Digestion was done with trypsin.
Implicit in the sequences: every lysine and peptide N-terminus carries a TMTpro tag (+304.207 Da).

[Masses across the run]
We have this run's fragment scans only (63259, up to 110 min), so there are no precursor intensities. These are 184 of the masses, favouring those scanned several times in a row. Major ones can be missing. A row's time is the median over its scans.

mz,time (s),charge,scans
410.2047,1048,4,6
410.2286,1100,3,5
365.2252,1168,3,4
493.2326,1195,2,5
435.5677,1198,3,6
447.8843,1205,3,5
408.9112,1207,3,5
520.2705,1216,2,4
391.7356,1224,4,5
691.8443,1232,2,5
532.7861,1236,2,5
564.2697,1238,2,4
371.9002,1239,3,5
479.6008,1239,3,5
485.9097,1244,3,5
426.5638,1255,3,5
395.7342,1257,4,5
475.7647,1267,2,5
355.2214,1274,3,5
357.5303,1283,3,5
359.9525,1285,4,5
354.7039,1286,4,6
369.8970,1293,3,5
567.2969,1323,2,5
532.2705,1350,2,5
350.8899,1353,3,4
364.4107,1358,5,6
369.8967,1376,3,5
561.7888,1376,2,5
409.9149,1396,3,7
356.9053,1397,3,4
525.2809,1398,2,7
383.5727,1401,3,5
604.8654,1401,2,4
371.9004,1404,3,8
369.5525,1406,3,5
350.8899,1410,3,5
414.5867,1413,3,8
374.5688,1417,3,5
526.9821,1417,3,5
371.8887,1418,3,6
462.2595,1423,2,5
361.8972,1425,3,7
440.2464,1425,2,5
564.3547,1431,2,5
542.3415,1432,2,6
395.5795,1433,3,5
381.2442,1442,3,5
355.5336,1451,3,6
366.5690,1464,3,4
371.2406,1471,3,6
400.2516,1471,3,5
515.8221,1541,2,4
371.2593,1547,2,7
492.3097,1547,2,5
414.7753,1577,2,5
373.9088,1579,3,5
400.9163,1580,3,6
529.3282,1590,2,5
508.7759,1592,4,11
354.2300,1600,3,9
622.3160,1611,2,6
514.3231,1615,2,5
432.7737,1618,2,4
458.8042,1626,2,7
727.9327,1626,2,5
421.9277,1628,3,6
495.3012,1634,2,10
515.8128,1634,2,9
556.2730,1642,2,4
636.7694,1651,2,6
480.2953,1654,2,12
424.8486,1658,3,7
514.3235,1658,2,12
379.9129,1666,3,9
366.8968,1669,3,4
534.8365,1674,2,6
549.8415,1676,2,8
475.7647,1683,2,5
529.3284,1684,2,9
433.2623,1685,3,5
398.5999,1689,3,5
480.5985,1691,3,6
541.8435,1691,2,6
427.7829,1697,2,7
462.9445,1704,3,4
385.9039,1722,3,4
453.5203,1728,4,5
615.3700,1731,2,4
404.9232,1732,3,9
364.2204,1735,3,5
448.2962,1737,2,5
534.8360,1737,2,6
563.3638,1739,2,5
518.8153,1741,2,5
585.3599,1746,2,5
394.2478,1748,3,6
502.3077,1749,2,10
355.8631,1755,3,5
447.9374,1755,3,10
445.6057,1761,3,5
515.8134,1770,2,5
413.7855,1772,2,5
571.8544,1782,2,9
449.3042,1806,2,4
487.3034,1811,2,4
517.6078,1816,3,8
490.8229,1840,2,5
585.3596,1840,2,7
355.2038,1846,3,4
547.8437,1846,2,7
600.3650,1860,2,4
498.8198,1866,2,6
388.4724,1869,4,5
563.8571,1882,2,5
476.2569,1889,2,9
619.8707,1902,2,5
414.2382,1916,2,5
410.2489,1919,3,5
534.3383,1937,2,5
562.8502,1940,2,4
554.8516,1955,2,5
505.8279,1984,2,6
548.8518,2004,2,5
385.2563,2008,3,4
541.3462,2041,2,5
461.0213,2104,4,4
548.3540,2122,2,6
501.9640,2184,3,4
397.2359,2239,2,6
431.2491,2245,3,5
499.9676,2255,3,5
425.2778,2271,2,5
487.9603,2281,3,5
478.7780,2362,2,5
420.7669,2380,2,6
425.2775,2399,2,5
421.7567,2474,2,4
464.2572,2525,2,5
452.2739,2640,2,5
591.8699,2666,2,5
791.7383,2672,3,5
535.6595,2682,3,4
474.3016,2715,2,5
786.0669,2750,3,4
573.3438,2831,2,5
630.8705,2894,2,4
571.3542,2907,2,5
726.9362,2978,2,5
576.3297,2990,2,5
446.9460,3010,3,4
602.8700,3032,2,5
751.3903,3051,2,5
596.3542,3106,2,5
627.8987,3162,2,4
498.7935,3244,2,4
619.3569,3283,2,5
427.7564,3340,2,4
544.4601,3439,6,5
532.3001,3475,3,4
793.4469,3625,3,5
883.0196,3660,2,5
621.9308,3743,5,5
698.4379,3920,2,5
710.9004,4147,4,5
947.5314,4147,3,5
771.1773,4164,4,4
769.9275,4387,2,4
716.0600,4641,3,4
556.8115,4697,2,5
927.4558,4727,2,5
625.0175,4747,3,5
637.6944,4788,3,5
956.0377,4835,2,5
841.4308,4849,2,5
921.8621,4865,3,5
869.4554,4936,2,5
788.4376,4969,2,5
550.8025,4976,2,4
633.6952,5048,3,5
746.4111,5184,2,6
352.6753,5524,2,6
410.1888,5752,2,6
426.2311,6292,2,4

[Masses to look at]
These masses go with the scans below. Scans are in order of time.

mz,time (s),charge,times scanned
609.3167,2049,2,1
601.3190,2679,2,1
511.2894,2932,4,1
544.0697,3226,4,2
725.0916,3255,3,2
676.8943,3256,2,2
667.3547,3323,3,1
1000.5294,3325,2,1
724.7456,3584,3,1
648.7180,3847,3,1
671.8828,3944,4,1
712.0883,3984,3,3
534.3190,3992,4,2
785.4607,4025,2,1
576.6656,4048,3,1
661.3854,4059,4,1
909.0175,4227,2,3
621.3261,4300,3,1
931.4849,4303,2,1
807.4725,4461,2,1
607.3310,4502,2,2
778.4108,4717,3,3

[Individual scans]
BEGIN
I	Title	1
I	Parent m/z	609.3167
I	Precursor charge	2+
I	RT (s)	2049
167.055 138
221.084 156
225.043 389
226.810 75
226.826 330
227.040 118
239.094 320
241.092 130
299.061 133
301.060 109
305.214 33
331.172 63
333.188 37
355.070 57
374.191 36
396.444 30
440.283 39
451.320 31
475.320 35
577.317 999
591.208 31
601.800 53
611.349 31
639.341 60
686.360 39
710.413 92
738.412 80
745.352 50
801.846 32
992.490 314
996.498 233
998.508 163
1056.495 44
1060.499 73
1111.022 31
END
Matches: {"YGNVM[Oxidation]ASR": 0.90}
Peak annotations: 333.188 [y_3], 639.341 [b_3], 738.412 [b_4], 686.360 [y_7-CH4SO], 440.283 [a_1], 611.349 [a_3], 710.413 [a_4], 577.317 [parent-CH4SO^2+], 305.214 [intact tag]

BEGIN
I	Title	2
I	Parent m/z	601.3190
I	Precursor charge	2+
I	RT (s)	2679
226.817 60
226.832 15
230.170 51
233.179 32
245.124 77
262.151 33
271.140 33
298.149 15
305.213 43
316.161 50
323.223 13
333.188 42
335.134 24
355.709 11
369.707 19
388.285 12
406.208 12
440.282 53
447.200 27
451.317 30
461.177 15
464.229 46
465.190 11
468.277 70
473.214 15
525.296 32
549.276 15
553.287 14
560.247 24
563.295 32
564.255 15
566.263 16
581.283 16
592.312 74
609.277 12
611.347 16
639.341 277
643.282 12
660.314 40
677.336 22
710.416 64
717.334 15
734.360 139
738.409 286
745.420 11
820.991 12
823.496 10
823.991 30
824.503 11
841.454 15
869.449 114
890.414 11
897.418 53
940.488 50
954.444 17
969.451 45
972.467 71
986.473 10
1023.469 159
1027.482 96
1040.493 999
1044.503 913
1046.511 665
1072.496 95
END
Against scan 1, the neutral mass is about 16.00 Da lighter. Shared peaks include scan 1's b_3, b_4 and y_3.
Matches: {"YGNVMASR": 0.99}
Peak annotations: 262.151 [y_2], 333.188 [y_3], 464.229 [y_4], 563.295 [y_5], 677.336 [y_6], 734.360 [y_7], 468.277 [b_1], 525.296 [b_2], 639.341 [b_3], 738.409 [b_4], 869.449 [b_5], 940.488 [b_6], 245.124 [y_2-NH3], 316.161 [y_3-NH3], 447.200 [y_4-NH3], 660.314 [y_6-NH3], 717.334 [y_7-NH3], 440.282 [a_1], 611.347 [a_3], 710.416 [a_4], 841.454 [a_5], 592.312 [parent-H2O^2+], 271.140 [internal-GNV], 305.213 [intact tag]

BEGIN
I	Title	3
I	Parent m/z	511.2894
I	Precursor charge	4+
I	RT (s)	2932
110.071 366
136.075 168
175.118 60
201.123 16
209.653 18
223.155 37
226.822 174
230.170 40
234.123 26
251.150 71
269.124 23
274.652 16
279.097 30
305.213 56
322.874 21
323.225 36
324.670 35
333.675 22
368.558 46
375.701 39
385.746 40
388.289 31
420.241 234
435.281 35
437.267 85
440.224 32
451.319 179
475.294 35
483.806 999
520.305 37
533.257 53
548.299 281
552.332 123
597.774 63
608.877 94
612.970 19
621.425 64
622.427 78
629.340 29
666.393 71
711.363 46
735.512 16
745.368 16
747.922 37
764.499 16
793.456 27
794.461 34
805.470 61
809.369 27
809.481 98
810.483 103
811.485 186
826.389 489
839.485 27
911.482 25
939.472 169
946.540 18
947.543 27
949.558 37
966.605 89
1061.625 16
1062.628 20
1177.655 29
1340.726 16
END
Matches: {"DQYDLHPVYKR": 0.99}
Peak annotations: 175.118 [y_1], 385.746 [y_3^2+], 435.281 [y_4^2+], 966.605 [y_5], 483.806 [y_5^2+], 322.874 [y_5^3+], 552.332 [y_6^2+], 368.558 [y_6^3+], 608.877 [y_7^2+], 666.393 [y_8^2+], 747.922 [y_9^2+], 420.241 [b_1], 548.299 [b_2], 711.363 [b_3], 826.389 [b_4], 939.472 [b_5], 475.294 [y_5-NH3^2+], 809.369 [b_4-NH3], 520.305 [a_2], 911.482 [a_5], 223.155 [internal-LH-CO], 251.150 [internal-LH], 279.097 [internal-YD], 110.071 [imm(H)], 136.075 [imm(Y)], 305.213 [intact tag]

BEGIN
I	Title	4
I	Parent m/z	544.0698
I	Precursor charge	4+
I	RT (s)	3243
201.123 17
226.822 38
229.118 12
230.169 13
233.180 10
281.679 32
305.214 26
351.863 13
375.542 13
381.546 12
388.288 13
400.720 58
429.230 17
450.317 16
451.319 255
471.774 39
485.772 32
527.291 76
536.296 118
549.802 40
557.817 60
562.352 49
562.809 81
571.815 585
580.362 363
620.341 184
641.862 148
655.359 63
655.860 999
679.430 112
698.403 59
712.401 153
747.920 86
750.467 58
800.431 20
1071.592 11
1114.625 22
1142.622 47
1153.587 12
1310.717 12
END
Matches: {"RSHDGLTAPAIAVEK": 0.99}
Peak annotations: 451.319 [y_1], 580.362 [y_2], 679.430 [y_3], 750.467 [y_4], 800.431 [b_4], 400.720 [b_4^2+], 429.230 [b_5^2+], 485.772 [b_6^2+], 1071.592 [b_7], 536.296 [b_7^2+], 1142.622 [b_8], 571.815 [b_8^2+], 381.546 [b_8^3+], 620.341 [b_9^2+], 1310.717 [b_10], 655.860 [b_10^2+], 712.401 [b_11^2+], 747.920 [b_12^2+], 562.352 [y_2-H2O], 281.679 [y_2-H2O^2+], 527.291 [b_7-H2O^2+], 562.809 [b_8-H2O^2+], 1114.625 [a_8], 201.123 [internal-VE-CO], 229.118 [internal-VE], 305.214 [intact tag]

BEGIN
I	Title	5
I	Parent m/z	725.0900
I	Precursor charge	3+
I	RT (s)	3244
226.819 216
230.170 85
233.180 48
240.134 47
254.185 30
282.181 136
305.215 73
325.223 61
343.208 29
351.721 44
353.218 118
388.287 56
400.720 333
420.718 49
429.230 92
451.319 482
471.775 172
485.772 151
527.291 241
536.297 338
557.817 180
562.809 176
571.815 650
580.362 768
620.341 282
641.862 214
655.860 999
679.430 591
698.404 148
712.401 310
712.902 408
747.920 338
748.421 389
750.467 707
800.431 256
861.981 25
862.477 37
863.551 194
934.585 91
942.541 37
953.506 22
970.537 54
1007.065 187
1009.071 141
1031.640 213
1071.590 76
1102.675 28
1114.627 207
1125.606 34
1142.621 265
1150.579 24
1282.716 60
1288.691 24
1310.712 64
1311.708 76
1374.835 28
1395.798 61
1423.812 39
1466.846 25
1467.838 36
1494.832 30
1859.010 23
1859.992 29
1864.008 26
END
The same neutral mass as scan 4, in a different charge state and at about the same time. Shared peaks include that scan's b_10, b_10^2+, b_11^2+, b_12^2+, y_1, y_2, y_3 and y_4.
Matches: {"RSHDGLTAPAIAVEK": 0.99}
Peak annotations: 451.319 [y_1], 580.362 [y_2], 679.430 [y_3], 750.467 [y_4], 863.551 [y_5], 934.585 [y_6], 1031.640 [y_7], 1102.675 [y_8], 343.208 [b_3^2+], 800.431 [b_4], 400.720 [b_4^2+], 429.230 [b_5^2+], 970.537 [b_6], 485.772 [b_6^2+], 1071.590 [b_7], 536.297 [b_7^2+], 1142.621 [b_8], 571.815 [b_8^2+], 620.341 [b_9^2+], 1310.712 [b_10], 655.860 [b_10^2+], 712.401 [b_11^2+], 1494.832 [b_12], 747.920 [b_12^2+], 861.981 [b_14^2+], 420.718 [b_5-NH3^2+], 953.506 [b_6-NH3], 527.291 [b_7-H2O^2+], 1125.606 [b_8-NH3], 562.809 [b_8-H2O^2+], 942.541 [a_6], 1114.627 [a_8], 1282.716 [a_10], 1466.846 [a_12], 240.134 [internal-APA], 282.181 [internal-PAI], 353.218 [internal-APAI], 305.215 [intact tag], 712.902 [b_11^2+ isotope], 748.421 [b_12^2+ isotope], 862.477 [b_14^2+ isotope], 1311.708 [b_10 isotope], 1467.838 [a_12 isotope]

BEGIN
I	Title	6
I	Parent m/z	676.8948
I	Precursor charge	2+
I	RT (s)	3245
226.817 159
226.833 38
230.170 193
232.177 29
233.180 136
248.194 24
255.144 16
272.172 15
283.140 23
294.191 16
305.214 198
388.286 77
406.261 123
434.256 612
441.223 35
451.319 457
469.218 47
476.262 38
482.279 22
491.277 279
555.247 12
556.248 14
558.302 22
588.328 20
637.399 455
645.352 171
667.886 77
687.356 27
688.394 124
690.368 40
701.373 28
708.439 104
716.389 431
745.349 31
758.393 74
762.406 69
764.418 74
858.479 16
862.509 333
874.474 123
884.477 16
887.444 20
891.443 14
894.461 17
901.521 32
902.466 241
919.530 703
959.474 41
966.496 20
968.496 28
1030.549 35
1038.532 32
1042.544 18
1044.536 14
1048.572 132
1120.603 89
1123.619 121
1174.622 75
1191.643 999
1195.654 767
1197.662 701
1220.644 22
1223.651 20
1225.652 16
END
Matches: {"EGPGAWK": 0.99}
Peak annotations: 451.319 [y_1], 637.399 [y_2], 708.439 [y_3], 862.509 [y_5], 919.530 [y_6], 434.256 [b_1], 491.277 [b_2], 588.328 [b_3], 645.352 [b_4], 716.389 [b_5], 902.466 [b_6], 406.261 [a_1], 688.394 [a_5], 874.474 [a_6], 667.886 [parent-H2O^2+], 283.140 [internal-GPGA], 305.214 [intact tag]

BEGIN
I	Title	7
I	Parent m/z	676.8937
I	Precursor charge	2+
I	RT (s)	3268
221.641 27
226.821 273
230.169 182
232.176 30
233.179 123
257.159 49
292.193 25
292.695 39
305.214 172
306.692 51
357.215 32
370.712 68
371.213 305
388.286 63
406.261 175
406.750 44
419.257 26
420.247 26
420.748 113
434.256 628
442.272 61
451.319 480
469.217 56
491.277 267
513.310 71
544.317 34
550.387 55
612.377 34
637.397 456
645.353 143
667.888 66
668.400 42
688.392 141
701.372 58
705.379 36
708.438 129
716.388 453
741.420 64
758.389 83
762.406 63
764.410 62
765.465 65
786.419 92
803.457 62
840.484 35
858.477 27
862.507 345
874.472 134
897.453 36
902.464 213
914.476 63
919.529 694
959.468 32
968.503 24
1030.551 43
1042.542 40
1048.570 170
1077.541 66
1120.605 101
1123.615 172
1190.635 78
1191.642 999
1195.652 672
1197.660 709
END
The same precursor as scan 6 and at about the same time. Shared peaks include scan 6's b_4, b_5, b_6, y_1, y_2, y_3, y_5 and y_6.
Matches: {"EGPGAWK": 0.99}
Peak annotations: 451.319 [y_1], 637.397 [y_2], 708.438 [y_3], 862.507 [y_5], 919.529 [y_6], 434.256 [b_1], 491.277 [b_2], 645.353 [b_4], 716.388 [b_5], 902.464 [b_6], 406.261 [a_1], 688.392 [a_5], 874.472 [a_6], 667.888 [parent-H2O^2+], 305.214 [intact tag]

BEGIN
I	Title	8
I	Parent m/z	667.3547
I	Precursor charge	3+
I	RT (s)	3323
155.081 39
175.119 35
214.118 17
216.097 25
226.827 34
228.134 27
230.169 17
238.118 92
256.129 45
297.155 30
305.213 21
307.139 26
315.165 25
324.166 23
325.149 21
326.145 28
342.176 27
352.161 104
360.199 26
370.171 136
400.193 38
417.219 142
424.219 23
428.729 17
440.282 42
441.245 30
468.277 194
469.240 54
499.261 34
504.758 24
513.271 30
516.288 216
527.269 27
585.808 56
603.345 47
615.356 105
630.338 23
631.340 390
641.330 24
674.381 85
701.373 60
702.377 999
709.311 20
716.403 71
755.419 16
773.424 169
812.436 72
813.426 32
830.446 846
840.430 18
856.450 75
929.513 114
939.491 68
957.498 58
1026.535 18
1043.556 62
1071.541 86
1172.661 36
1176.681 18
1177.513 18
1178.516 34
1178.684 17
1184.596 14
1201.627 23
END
Matches: {"YYAPGTNVGGTVVGGQR": 0.99}
Peak annotations: 175.119 [y_1], 360.199 [y_3], 417.219 [y_4], 516.288 [y_5], 615.356 [y_6], 716.403 [y_7], 773.424 [y_8], 830.446 [y_9], 929.513 [y_10], 1043.556 [y_11], 1201.627 [y_13], 468.277 [b_1], 631.340 [b_2], 702.377 [b_3], 856.450 [b_5], 957.498 [b_6], 1071.541 [b_7], 400.193 [y_4-NH3], 499.261 [y_5-NH3], 755.419 [y_8-H2O], 812.436 [y_9-H2O], 813.426 [y_9-NH3], 1026.535 [y_11-NH3], 1184.596 [y_13-NH3], 641.330 [y_14-NH3^2+], 939.491 [b_6-H2O], 440.282 [a_1], 603.345 [a_2], 674.381 [a_3], 155.081 [internal-PG], 214.118 [internal-NV], 216.097 [internal-TN], 238.118 [internal-PGT-H2O], 256.129 [internal-PGT], 297.155 [internal-TNV-H2O], 315.165 [internal-TNV], 342.176 [internal-VGGQ], 370.171 [internal-PGTN], 469.240 [internal-PGTNV], 305.213 [intact tag]

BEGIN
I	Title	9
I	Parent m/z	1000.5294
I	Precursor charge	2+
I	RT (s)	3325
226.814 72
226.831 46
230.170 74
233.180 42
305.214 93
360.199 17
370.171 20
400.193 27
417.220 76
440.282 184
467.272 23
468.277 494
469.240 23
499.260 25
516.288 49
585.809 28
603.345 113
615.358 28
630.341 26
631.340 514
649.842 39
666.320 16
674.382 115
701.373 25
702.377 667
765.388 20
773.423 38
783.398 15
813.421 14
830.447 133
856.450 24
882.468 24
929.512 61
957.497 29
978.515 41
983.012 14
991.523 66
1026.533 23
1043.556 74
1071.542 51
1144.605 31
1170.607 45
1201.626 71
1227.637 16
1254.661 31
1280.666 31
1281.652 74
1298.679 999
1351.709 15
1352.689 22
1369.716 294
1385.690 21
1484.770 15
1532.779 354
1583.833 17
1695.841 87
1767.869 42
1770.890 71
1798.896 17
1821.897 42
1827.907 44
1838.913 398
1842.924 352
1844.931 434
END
Same neutral mass as scan 8, at another charge and at about the same time. Shared peaks include scan 8's y_4, y_5, y_6, y_8, y_9, y_10, y_11 and y_13.
Matches: {"YYAPGTNVGGTVVGGQR": 0.99}
Peak annotations: 360.199 [y_3], 417.220 [y_4], 516.288 [y_5], 615.358 [y_6], 773.423 [y_8], 830.447 [y_9], 929.512 [y_10], 1043.556 [y_11], 1144.605 [y_12], 1201.626 [y_13], 1298.679 [y_14], 649.842 [y_14^2+], 1369.716 [y_15], 1532.779 [y_16], 468.277 [b_1], 631.340 [b_2], 702.377 [b_3], 856.450 [b_5], 957.497 [b_6], 1071.542 [b_7], 1170.607 [b_8], 1227.637 [b_9], 1385.690 [b_11], 1484.770 [b_12], 1583.833 [b_13], 400.193 [y_4-NH3], 499.260 [y_5-NH3], 813.421 [y_9-NH3], 1026.533 [y_11-NH3], 1280.666 [y_14-H2O], 1281.652 [y_14-NH3], 1351.709 [y_15-H2O], 1352.689 [y_15-NH3], 440.282 [a_1], 603.345 [a_2], 674.382 [a_3], 991.523 [parent-H2O^2+], 370.171 [internal-PGTN], 469.240 [internal-PGTNV], 305.214 [intact tag]

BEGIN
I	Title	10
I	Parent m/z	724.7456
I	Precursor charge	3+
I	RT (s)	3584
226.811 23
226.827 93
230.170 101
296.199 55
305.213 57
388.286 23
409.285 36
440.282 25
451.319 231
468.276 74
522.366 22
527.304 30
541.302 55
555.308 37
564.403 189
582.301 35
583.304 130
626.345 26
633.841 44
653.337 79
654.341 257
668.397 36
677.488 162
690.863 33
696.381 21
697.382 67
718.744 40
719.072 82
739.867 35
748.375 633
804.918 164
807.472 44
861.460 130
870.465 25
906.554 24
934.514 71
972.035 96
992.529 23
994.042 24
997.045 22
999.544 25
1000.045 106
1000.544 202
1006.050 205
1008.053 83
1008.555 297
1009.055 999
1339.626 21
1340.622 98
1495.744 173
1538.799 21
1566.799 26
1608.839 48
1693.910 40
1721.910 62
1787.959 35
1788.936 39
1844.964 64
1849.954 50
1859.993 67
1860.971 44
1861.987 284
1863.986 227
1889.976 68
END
Matches: {"YSLRQEANNDILK": 0.99}
Peak annotations: 451.319 [y_1], 564.403 [y_2], 677.488 [y_3], 906.554 [y_5], 468.276 [b_1], 555.308 [b_2], 668.397 [b_3], 541.302 [b_6^2+], 633.841 [b_8^2+], 690.863 [b_9^2+], 1495.744 [b_10], 748.375 [b_10^2+], 1608.839 [b_11], 804.918 [b_11^2+], 1721.910 [b_12], 861.460 [b_12^2+], 807.472 [b_4-NH3], 739.867 [b_10-NH3^2+], 440.282 [a_1], 1693.910 [a_12], 718.744 [parent-H2O^3+], 719.072 [parent-NH3^3+], 305.213 [intact tag]

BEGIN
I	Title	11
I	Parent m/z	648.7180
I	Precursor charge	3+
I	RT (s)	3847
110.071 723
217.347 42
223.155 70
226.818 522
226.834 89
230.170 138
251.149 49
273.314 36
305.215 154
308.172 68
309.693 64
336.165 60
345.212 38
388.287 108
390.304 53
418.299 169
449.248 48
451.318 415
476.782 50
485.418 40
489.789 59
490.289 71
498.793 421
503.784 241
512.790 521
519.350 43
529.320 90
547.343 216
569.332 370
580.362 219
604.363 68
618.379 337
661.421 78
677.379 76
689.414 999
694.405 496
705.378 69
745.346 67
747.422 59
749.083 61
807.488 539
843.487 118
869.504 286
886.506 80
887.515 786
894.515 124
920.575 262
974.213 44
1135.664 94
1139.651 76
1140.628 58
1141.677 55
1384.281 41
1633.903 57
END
Matches: {"IEAAPTHLLNEK": 0.99}
Peak annotations: 451.318 [y_1], 580.362 [y_2], 694.405 [y_3], 807.488 [y_4], 920.575 [y_5], 529.320 [y_6^2+], 418.299 [b_1], 547.343 [b_2], 618.379 [b_3], 689.414 [b_4], 887.515 [b_6], 512.790 [b_7^2+], 569.332 [b_8^2+], 747.422 [b_11^2+], 677.379 [y_3-NH3], 869.504 [b_6-H2O], 503.784 [b_7-H2O^2+], 390.304 [a_1], 519.350 [a_2], 661.421 [a_4], 223.155 [internal-HL-CO], 251.149 [internal-HL], 336.165 [internal-PTH], 449.248 [internal-PTHL], 110.071 [imm(H)], 305.215 [intact tag]

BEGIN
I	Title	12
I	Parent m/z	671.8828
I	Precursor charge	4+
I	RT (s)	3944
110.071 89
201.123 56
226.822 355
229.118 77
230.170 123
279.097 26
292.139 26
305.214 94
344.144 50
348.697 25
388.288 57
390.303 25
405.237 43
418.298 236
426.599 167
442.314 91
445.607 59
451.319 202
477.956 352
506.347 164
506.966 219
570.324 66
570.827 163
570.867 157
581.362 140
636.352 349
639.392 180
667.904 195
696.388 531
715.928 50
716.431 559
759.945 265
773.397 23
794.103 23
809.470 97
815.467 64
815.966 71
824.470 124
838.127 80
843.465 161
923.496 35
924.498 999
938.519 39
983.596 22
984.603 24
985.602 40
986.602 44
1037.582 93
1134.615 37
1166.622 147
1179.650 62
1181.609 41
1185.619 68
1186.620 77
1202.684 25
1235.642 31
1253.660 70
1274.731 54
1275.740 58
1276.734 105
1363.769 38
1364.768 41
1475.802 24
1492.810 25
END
Matches: {"LYDLDIESPGHEQKK": 0.99}
Peak annotations: 451.319 [y_1], 442.314 [y_2^2+], 506.347 [y_3^2+], 570.867 [y_4^2+], 639.392 [y_5^2+], 426.599 [y_5^3+], 667.904 [y_6^2+], 445.607 [y_6^3+], 716.431 [y_7^2+], 477.956 [y_7^3+], 759.945 [y_8^2+], 506.966 [y_8^3+], 824.470 [y_9^2+], 938.519 [y_11^2+], 418.298 [b_1], 581.362 [b_2], 696.388 [b_3], 809.470 [b_4], 924.498 [b_5], 1037.582 [b_6], 1166.622 [b_7], 1253.660 [b_8], 815.467 [y_9-H2O^2+], 1235.642 [b_8-H2O], 390.303 [a_1], 201.123 [internal-DL-CO], 229.118 [internal-DL], 279.097 [internal-YD], 292.139 [internal-PGH], 344.144 [internal-DLD], 110.071 [imm(H)], 305.214 [intact tag], 815.966 [y_9-H2O^2+ isotope]

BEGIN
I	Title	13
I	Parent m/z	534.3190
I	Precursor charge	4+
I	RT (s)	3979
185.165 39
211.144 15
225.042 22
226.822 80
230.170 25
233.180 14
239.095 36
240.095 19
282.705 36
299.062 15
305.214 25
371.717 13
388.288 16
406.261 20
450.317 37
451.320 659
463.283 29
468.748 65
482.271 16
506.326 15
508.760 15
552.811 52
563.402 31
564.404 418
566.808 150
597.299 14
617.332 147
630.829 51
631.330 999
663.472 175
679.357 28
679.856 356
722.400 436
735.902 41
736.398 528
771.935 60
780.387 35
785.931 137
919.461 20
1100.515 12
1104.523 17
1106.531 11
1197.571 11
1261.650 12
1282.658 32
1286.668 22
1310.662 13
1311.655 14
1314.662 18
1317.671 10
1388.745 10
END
Matches: {"TGAMDRPVEPIVIK": 0.99}
Peak annotations: 451.320 [y_1], 564.404 [y_2], 282.705 [y_2^2+], 663.472 [y_3], 406.261 [b_1], 463.283 [b_2], 780.387 [b_5], 468.748 [b_6^2+], 566.808 [b_8^2+], 1261.650 [b_9], 631.330 [b_9^2+], 679.856 [b_10^2+], 736.398 [b_11^2+], 785.931 [b_12^2+], 919.461 [b_6-NH3], 508.760 [b_7-NH3^2+], 506.326 [a_3], 211.144 [internal-PI], 482.271 [internal-RPVE], 305.214 [intact tag]

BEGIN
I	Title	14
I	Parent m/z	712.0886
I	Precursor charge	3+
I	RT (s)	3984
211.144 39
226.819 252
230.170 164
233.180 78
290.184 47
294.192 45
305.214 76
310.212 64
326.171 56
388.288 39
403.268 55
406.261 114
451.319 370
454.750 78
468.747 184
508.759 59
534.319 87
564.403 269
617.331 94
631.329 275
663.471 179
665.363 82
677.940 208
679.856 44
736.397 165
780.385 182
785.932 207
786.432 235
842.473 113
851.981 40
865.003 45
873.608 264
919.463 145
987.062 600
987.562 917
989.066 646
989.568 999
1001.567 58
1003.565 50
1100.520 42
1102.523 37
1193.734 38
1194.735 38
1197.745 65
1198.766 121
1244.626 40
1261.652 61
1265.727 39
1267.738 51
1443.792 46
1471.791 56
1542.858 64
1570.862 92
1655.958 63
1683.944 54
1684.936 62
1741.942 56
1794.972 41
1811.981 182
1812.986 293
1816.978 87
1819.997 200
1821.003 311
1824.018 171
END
The same neutral mass as scan 13, in a different charge state and at about the same time. The peaks in common include that scan's b_9, b_9^2+, b_10^2+, b_11^2+, b_12^2+, y_1, y_2 and y_3.
Matches: {"TGAMDRPVEPIVIK": 0.99}
Peak annotations: 451.319 [y_1], 564.403 [y_2], 663.471 [y_3], 873.608 [y_5], 1198.766 [y_8], 677.940 [y_9^2+], 865.003 [y_13^2+], 406.261 [b_1], 534.319 [b_3], 665.363 [b_4], 780.385 [b_5], 468.747 [b_6^2+], 1261.652 [b_9], 631.329 [b_9^2+], 679.856 [b_10^2+], 1471.791 [b_11], 736.397 [b_11^2+], 1570.862 [b_12], 785.932 [b_12^2+], 1683.944 [b_13], 842.473 [b_13^2+], 919.463 [b_6-NH3], 508.759 [b_7-NH3^2+], 1244.626 [b_9-NH3], 1443.792 [a_11], 1542.858 [a_12], 310.212 [internal-PIV], 326.171 [internal-PVE], 305.214 [intact tag], 786.432 [b_12^2+ isotope], 1684.936 [b_13 isotope]

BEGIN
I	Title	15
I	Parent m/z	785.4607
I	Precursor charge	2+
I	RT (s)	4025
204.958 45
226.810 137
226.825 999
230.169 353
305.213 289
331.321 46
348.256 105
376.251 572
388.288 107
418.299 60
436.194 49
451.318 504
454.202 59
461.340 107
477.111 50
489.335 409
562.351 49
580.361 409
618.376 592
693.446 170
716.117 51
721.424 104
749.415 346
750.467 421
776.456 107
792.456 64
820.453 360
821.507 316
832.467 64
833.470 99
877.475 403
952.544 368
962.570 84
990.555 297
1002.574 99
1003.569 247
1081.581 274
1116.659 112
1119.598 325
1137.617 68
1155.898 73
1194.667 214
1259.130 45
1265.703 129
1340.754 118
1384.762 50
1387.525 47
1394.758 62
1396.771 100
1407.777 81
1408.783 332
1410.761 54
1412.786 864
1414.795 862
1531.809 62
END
Matches: {"AIEMAGIEK": 0.99}
Peak annotations: 451.318 [y_1], 580.361 [y_2], 693.446 [y_3], 750.467 [y_4], 821.507 [y_5], 952.544 [y_6], 1081.581 [y_7], 1194.667 [y_8], 376.251 [b_1], 489.335 [b_2], 618.376 [b_3], 749.415 [b_4], 820.453 [b_5], 877.475 [b_6], 990.555 [b_7], 1119.598 [b_8], 562.351 [y_2-H2O], 348.256 [a_1], 461.340 [a_2], 721.424 [a_4], 792.456 [a_5], 962.570 [a_7], 776.456 [parent-H2O^2+], 305.213 [intact tag]

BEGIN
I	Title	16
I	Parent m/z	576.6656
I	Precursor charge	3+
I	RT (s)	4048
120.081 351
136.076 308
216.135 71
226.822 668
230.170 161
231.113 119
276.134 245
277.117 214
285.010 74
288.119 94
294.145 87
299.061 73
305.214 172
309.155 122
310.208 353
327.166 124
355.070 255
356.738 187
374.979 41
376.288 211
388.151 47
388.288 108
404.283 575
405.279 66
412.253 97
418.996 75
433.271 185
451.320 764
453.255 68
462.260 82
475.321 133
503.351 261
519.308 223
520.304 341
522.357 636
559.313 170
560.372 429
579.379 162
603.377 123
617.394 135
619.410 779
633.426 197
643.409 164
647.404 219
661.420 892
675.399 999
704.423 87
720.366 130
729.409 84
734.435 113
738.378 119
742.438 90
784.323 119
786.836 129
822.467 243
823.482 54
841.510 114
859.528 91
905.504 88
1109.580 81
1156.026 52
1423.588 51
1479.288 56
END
Matches: {"VDGVFTADPAK": 0.99}
Peak annotations: 451.320 [y_1], 522.357 [y_2], 619.410 [y_3], 310.208 [y_3^2+], 734.435 [y_4], 404.283 [b_1], 519.308 [b_2], 675.399 [b_4], 822.467 [b_5], 1109.580 [b_8], 905.504 [b_6-H2O], 376.288 [a_1], 647.404 [a_4], 288.119 [internal-TAD], 120.081 [imm(F)], 305.214 [intact tag]

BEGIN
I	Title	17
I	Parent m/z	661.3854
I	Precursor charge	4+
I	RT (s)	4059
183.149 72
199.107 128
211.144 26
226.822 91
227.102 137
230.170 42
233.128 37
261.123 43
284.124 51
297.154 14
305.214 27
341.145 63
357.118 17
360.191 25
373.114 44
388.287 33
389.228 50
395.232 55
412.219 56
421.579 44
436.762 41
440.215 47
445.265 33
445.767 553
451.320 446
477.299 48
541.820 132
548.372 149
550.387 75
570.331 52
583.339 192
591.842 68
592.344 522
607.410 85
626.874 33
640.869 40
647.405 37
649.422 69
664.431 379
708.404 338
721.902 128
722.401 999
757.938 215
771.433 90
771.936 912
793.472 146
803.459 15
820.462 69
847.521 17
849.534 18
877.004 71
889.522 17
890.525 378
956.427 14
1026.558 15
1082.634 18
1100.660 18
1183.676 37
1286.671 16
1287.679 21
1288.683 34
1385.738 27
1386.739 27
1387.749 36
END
Matches: {"TDKETPYVPIPEGGVK": 0.99}
Peak annotations: 451.320 [y_1], 550.387 [y_2], 607.410 [y_3], 664.431 [y_4], 793.472 [y_5], 890.525 [y_6], 445.767 [y_6^2+], 1100.660 [y_8], 477.299 [b_3^2+], 1082.634 [b_4], 541.820 [b_4^2+], 1183.676 [b_5], 592.344 [b_5^2+], 640.869 [b_6^2+], 722.401 [b_7^2+], 771.936 [b_8^2+], 820.462 [b_9^2+], 877.004 [b_10^2+], 647.405 [y_4-NH3], 436.762 [y_6-H2O^2+], 583.339 [b_5-H2O^2+], 183.149 [internal-PI-CO], 199.107 [internal-TP], 211.144 [internal-PI], 227.102 [internal-PE], 233.128 [internal-PY-CO], 261.123 [internal-PY], 284.124 [internal-PEG], 341.145 [internal-PEGG], 360.191 [internal-PYV], 440.215 [internal-PEGGV], 570.331 [internal-PYVPI], 305.214 [intact tag]

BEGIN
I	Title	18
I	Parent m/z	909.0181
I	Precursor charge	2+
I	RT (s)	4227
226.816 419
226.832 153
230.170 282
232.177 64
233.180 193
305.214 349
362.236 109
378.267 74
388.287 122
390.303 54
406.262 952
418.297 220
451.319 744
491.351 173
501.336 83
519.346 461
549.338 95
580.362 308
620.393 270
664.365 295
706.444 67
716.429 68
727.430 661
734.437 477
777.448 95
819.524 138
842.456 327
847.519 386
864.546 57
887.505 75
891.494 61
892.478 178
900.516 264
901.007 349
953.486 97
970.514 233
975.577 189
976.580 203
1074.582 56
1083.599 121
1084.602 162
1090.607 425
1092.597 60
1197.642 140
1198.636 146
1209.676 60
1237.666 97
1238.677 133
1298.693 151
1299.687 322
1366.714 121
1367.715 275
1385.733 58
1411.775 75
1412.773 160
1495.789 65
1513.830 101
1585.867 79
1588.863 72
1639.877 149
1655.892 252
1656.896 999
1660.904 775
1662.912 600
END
Matches: {"TITNLQDFEK": 0.99}
Peak annotations: 451.319 [y_1], 580.362 [y_2], 727.430 [y_3], 842.456 [y_4], 970.514 [y_5], 1083.599 [y_6], 1197.642 [y_7], 1298.693 [y_8], 1411.775 [y_9], 406.262 [b_1], 519.346 [b_2], 620.393 [b_3], 734.437 [b_4], 847.519 [b_5], 975.577 [b_6], 1090.607 [b_7], 1237.666 [b_8], 1366.714 [b_9], 953.486 [y_5-NH3], 501.336 [b_2-H2O], 716.429 [b_4-H2O], 378.267 [a_1], 491.351 [a_2], 706.444 [a_4], 819.524 [a_5], 1209.676 [a_8], 305.214 [intact tag], 976.580 [b_6 isotope], 1084.602 [y_6 isotope], 1198.636 [y_7 isotope], 1238.677 [b_8 isotope]

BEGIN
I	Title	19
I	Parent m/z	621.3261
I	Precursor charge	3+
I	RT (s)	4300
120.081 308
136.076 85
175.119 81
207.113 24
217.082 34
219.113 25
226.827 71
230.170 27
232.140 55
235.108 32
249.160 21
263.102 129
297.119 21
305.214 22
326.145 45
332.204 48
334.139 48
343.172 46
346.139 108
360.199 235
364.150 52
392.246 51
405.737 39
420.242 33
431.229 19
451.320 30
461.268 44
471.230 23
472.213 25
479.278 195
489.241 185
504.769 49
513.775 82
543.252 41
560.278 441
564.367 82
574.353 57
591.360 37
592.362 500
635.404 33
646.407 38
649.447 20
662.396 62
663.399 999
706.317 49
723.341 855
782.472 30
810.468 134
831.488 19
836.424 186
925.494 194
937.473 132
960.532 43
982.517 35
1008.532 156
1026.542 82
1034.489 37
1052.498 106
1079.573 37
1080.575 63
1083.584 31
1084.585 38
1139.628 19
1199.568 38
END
Matches: {"SSLAFDTLYAEGQR": 0.99}
Peak annotations: 175.119 [y_1], 360.199 [y_3], 489.241 [y_4], 560.278 [y_5], 723.341 [y_6], 836.424 [y_7], 937.473 [y_8], 1052.498 [y_9], 1199.568 [y_10], 392.246 [b_1], 479.278 [b_2], 592.362 [b_3], 663.399 [b_4], 810.468 [b_5], 925.494 [b_6], 1026.542 [b_7], 1139.628 [b_8], 343.172 [y_3-NH3], 471.230 [y_4-H2O], 472.213 [y_4-NH3], 543.252 [y_5-NH3], 706.317 [y_6-NH3], 1034.489 [y_9-H2O], 461.268 [b_2-H2O], 574.353 [b_3-H2O], 1008.532 [b_7-H2O], 564.367 [a_3], 635.404 [a_4], 782.472 [a_5], 207.113 [internal-YA-CO], 217.082 [internal-DT], 219.113 [internal-AF], 235.108 [internal-YA], 263.102 [internal-FD], 334.139 [internal-AFD], 346.139 [internal-FDT-H2O], 364.150 [internal-FDT], 120.081 [imm(F)], 136.076 [imm(Y)], 305.214 [intact tag]

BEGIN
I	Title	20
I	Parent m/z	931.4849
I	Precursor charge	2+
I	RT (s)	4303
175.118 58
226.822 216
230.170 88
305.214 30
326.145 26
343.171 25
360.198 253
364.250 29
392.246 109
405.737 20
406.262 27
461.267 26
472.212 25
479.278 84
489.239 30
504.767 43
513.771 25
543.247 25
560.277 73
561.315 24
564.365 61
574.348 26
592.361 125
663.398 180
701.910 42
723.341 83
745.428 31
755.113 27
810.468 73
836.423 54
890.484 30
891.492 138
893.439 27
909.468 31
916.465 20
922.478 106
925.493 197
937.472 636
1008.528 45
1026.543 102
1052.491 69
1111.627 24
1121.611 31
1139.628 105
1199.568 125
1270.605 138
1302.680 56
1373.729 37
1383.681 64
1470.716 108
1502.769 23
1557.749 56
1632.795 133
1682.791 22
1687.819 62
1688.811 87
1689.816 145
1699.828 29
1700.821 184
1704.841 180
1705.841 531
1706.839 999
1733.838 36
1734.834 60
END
The same neutral mass as scan 19, in a different charge state and at about the same time. Recurring here: that scan's y_3, y_4, y_5, y_6, y_7, y_8, y_9 and y_10.
Matches: {"SSLAFDTLYAEGQR": 0.99}
Peak annotations: 175.118 [y_1], 360.198 [y_3], 489.239 [y_4], 560.277 [y_5], 723.341 [y_6], 836.423 [y_7], 937.472 [y_8], 1052.491 [y_9], 1199.568 [y_10], 1270.605 [y_11], 1383.681 [y_12], 1470.716 [y_13], 392.246 [b_1], 479.278 [b_2], 592.361 [b_3], 663.398 [b_4], 810.468 [b_5], 925.493 [b_6], 1026.543 [b_7], 1139.628 [b_8], 1302.680 [b_9], 1373.729 [b_10], 1502.769 [b_11], 343.171 [y_3-NH3], 472.212 [y_4-NH3], 543.247 [y_5-NH3], 461.267 [b_2-H2O], 574.348 [b_3-H2O], 1008.528 [b_7-H2O], 1121.611 [b_8-H2O], 364.250 [a_1], 564.365 [a_3], 1111.627 [a_8], 922.478 [parent-H2O^2+], 305.214 [intact tag]

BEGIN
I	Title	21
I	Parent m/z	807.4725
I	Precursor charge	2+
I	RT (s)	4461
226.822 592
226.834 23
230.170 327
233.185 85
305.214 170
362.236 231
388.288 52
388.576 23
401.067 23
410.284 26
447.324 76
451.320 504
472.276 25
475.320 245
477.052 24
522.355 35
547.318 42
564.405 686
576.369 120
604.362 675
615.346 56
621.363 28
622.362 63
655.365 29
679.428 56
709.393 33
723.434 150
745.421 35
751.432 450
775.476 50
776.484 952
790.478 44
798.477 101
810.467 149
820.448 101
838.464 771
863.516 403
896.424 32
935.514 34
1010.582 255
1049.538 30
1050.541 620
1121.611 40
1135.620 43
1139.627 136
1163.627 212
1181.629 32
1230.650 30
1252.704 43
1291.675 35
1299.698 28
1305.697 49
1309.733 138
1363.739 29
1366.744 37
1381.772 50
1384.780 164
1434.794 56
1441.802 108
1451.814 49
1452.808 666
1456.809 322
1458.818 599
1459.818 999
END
Matches: {"GLEFSPDLK": 0.99}
Peak annotations: 451.320 [y_1], 564.405 [y_2], 679.428 [y_3], 776.484 [y_4], 863.516 [y_5], 1010.582 [y_6], 1139.627 [y_7], 1252.704 [y_8], 362.236 [b_1], 475.320 [b_2], 604.362 [b_3], 751.432 [b_4], 838.464 [b_5], 935.514 [b_6], 1050.541 [b_7], 1163.627 [b_8], 1121.611 [y_7-H2O], 820.448 [b_5-H2O], 447.324 [a_2], 576.369 [a_3], 723.434 [a_4], 810.467 [a_5], 305.214 [intact tag]

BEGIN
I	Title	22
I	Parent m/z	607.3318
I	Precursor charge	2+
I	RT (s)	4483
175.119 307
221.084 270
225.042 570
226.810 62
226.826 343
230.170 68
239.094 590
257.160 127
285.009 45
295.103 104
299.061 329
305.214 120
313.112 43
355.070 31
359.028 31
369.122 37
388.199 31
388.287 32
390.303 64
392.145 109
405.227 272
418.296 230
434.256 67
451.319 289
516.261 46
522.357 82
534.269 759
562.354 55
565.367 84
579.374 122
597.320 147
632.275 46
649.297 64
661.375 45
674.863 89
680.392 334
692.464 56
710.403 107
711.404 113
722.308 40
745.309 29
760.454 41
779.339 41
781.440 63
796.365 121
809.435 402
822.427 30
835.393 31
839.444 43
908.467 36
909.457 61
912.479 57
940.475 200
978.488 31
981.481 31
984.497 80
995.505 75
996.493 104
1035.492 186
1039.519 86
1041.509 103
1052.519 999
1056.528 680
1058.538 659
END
Matches: {"IFDEMVR": 0.95}
Peak annotations: 175.119 [y_1], 405.227 [y_3], 534.269 [y_4], 649.297 [y_5], 796.365 [y_6], 418.296 [b_1], 565.367 [b_2], 680.392 [b_3], 809.435 [b_4], 940.475 [b_5], 257.160 [y_2-NH3], 388.199 [y_3-NH3], 516.261 [y_4-H2O], 632.275 [y_5-NH3], 779.339 [y_6-NH3], 390.303 [a_1], 781.440 [a_4], 912.479 [a_5], 392.145 [internal-FDE], 305.214 [intact tag]

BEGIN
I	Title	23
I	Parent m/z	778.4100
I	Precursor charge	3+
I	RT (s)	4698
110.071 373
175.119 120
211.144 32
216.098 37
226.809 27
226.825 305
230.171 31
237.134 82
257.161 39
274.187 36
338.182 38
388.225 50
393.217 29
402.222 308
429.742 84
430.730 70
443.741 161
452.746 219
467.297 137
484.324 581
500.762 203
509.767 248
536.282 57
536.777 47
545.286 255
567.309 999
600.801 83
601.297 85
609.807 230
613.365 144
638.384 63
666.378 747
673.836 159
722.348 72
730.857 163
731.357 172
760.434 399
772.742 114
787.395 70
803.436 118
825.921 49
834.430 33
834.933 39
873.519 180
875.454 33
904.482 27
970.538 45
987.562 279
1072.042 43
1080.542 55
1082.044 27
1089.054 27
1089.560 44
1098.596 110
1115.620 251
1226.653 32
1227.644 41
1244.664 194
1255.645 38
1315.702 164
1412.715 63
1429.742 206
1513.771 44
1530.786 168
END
Matches: {"FDVHTNAEQNLFEPIVR": 0.99}
Peak annotations: 175.119 [y_1], 274.187 [y_2], 484.324 [y_4], 613.365 [y_5], 760.434 [y_6], 873.519 [y_7], 987.562 [y_8], 1115.620 [y_9], 1244.664 [y_10], 1315.702 [y_11], 1429.742 [y_12], 1530.786 [y_13], 834.430 [y_14^2+], 567.309 [b_2], 666.378 [b_3], 803.436 [b_4], 402.222 [b_4^2+], 904.482 [b_5], 452.746 [b_5^2+], 509.767 [b_6^2+], 1089.560 [b_7], 545.286 [b_7^2+], 609.807 [b_8^2+], 673.836 [b_9^2+], 730.857 [b_10^2+], 787.395 [b_11^2+], 257.161 [y_2-NH3], 467.297 [y_4-NH3], 970.538 [y_8-NH3], 1098.596 [y_9-NH3], 1226.653 [y_10-H2O], 1227.644 [y_10-NH3], 1412.715 [y_12-NH3], 1513.771 [y_13-NH3], 825.921 [y_14-NH3^2+], 875.454 [y_15-NH3^2+], 393.217 [b_4-H2O^2+], 443.741 [b_5-H2O^2+], 500.762 [b_6-H2O^2+], 536.282 [b_7-H2O^2+], 536.777 [b_7-NH3^2+], 600.801 [b_8-H2O^2+], 601.297 [b_8-NH3^2+], 722.348 [b_10-NH3^2+], 638.384 [a_3], 772.742 [parent-NH3^3+], 211.144 [internal-PI], 216.098 [internal-TN], 237.134 [internal-VH], 338.182 [internal-VHT], 110.071 [imm(H)], 731.357 [b_10^2+ isotope], 834.933 [y_14^2+ isotope]

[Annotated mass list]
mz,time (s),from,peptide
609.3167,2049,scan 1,YGNVM[Oxidation]ASR
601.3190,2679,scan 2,YGNVMASR
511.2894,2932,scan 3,DQYDLHPVYKR
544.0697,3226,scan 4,RSHDGLTAPAIAVEK
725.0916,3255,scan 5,RSHDGLTAPAIAVEK
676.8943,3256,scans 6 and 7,EGPGAWK
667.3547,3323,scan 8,YYAPGTNVGGTVVGGQR
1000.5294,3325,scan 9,YYAPGTNVGGTVVGGQR
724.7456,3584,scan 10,YSLRQEANNDILK
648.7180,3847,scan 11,IEAAPTHLLNEK
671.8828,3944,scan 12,LYDLDIESPGHEQKK
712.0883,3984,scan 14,TGAMDRPVEPIVIK
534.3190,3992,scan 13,TGAMDRPVEPIVIK
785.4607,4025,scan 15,AIEMAGIEK
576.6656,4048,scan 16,VDGVFTADPAK
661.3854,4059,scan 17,TDKETPYVPIPEGGVK
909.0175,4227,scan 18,TITNLQDFEK
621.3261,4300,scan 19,SSLAFDTLYAEGQR
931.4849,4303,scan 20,SSLAFDTLYAEGQR
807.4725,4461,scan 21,GLEFSPDLK
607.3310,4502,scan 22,IFDEMVR
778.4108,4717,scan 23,FDVHTNAEQNLFEPIVR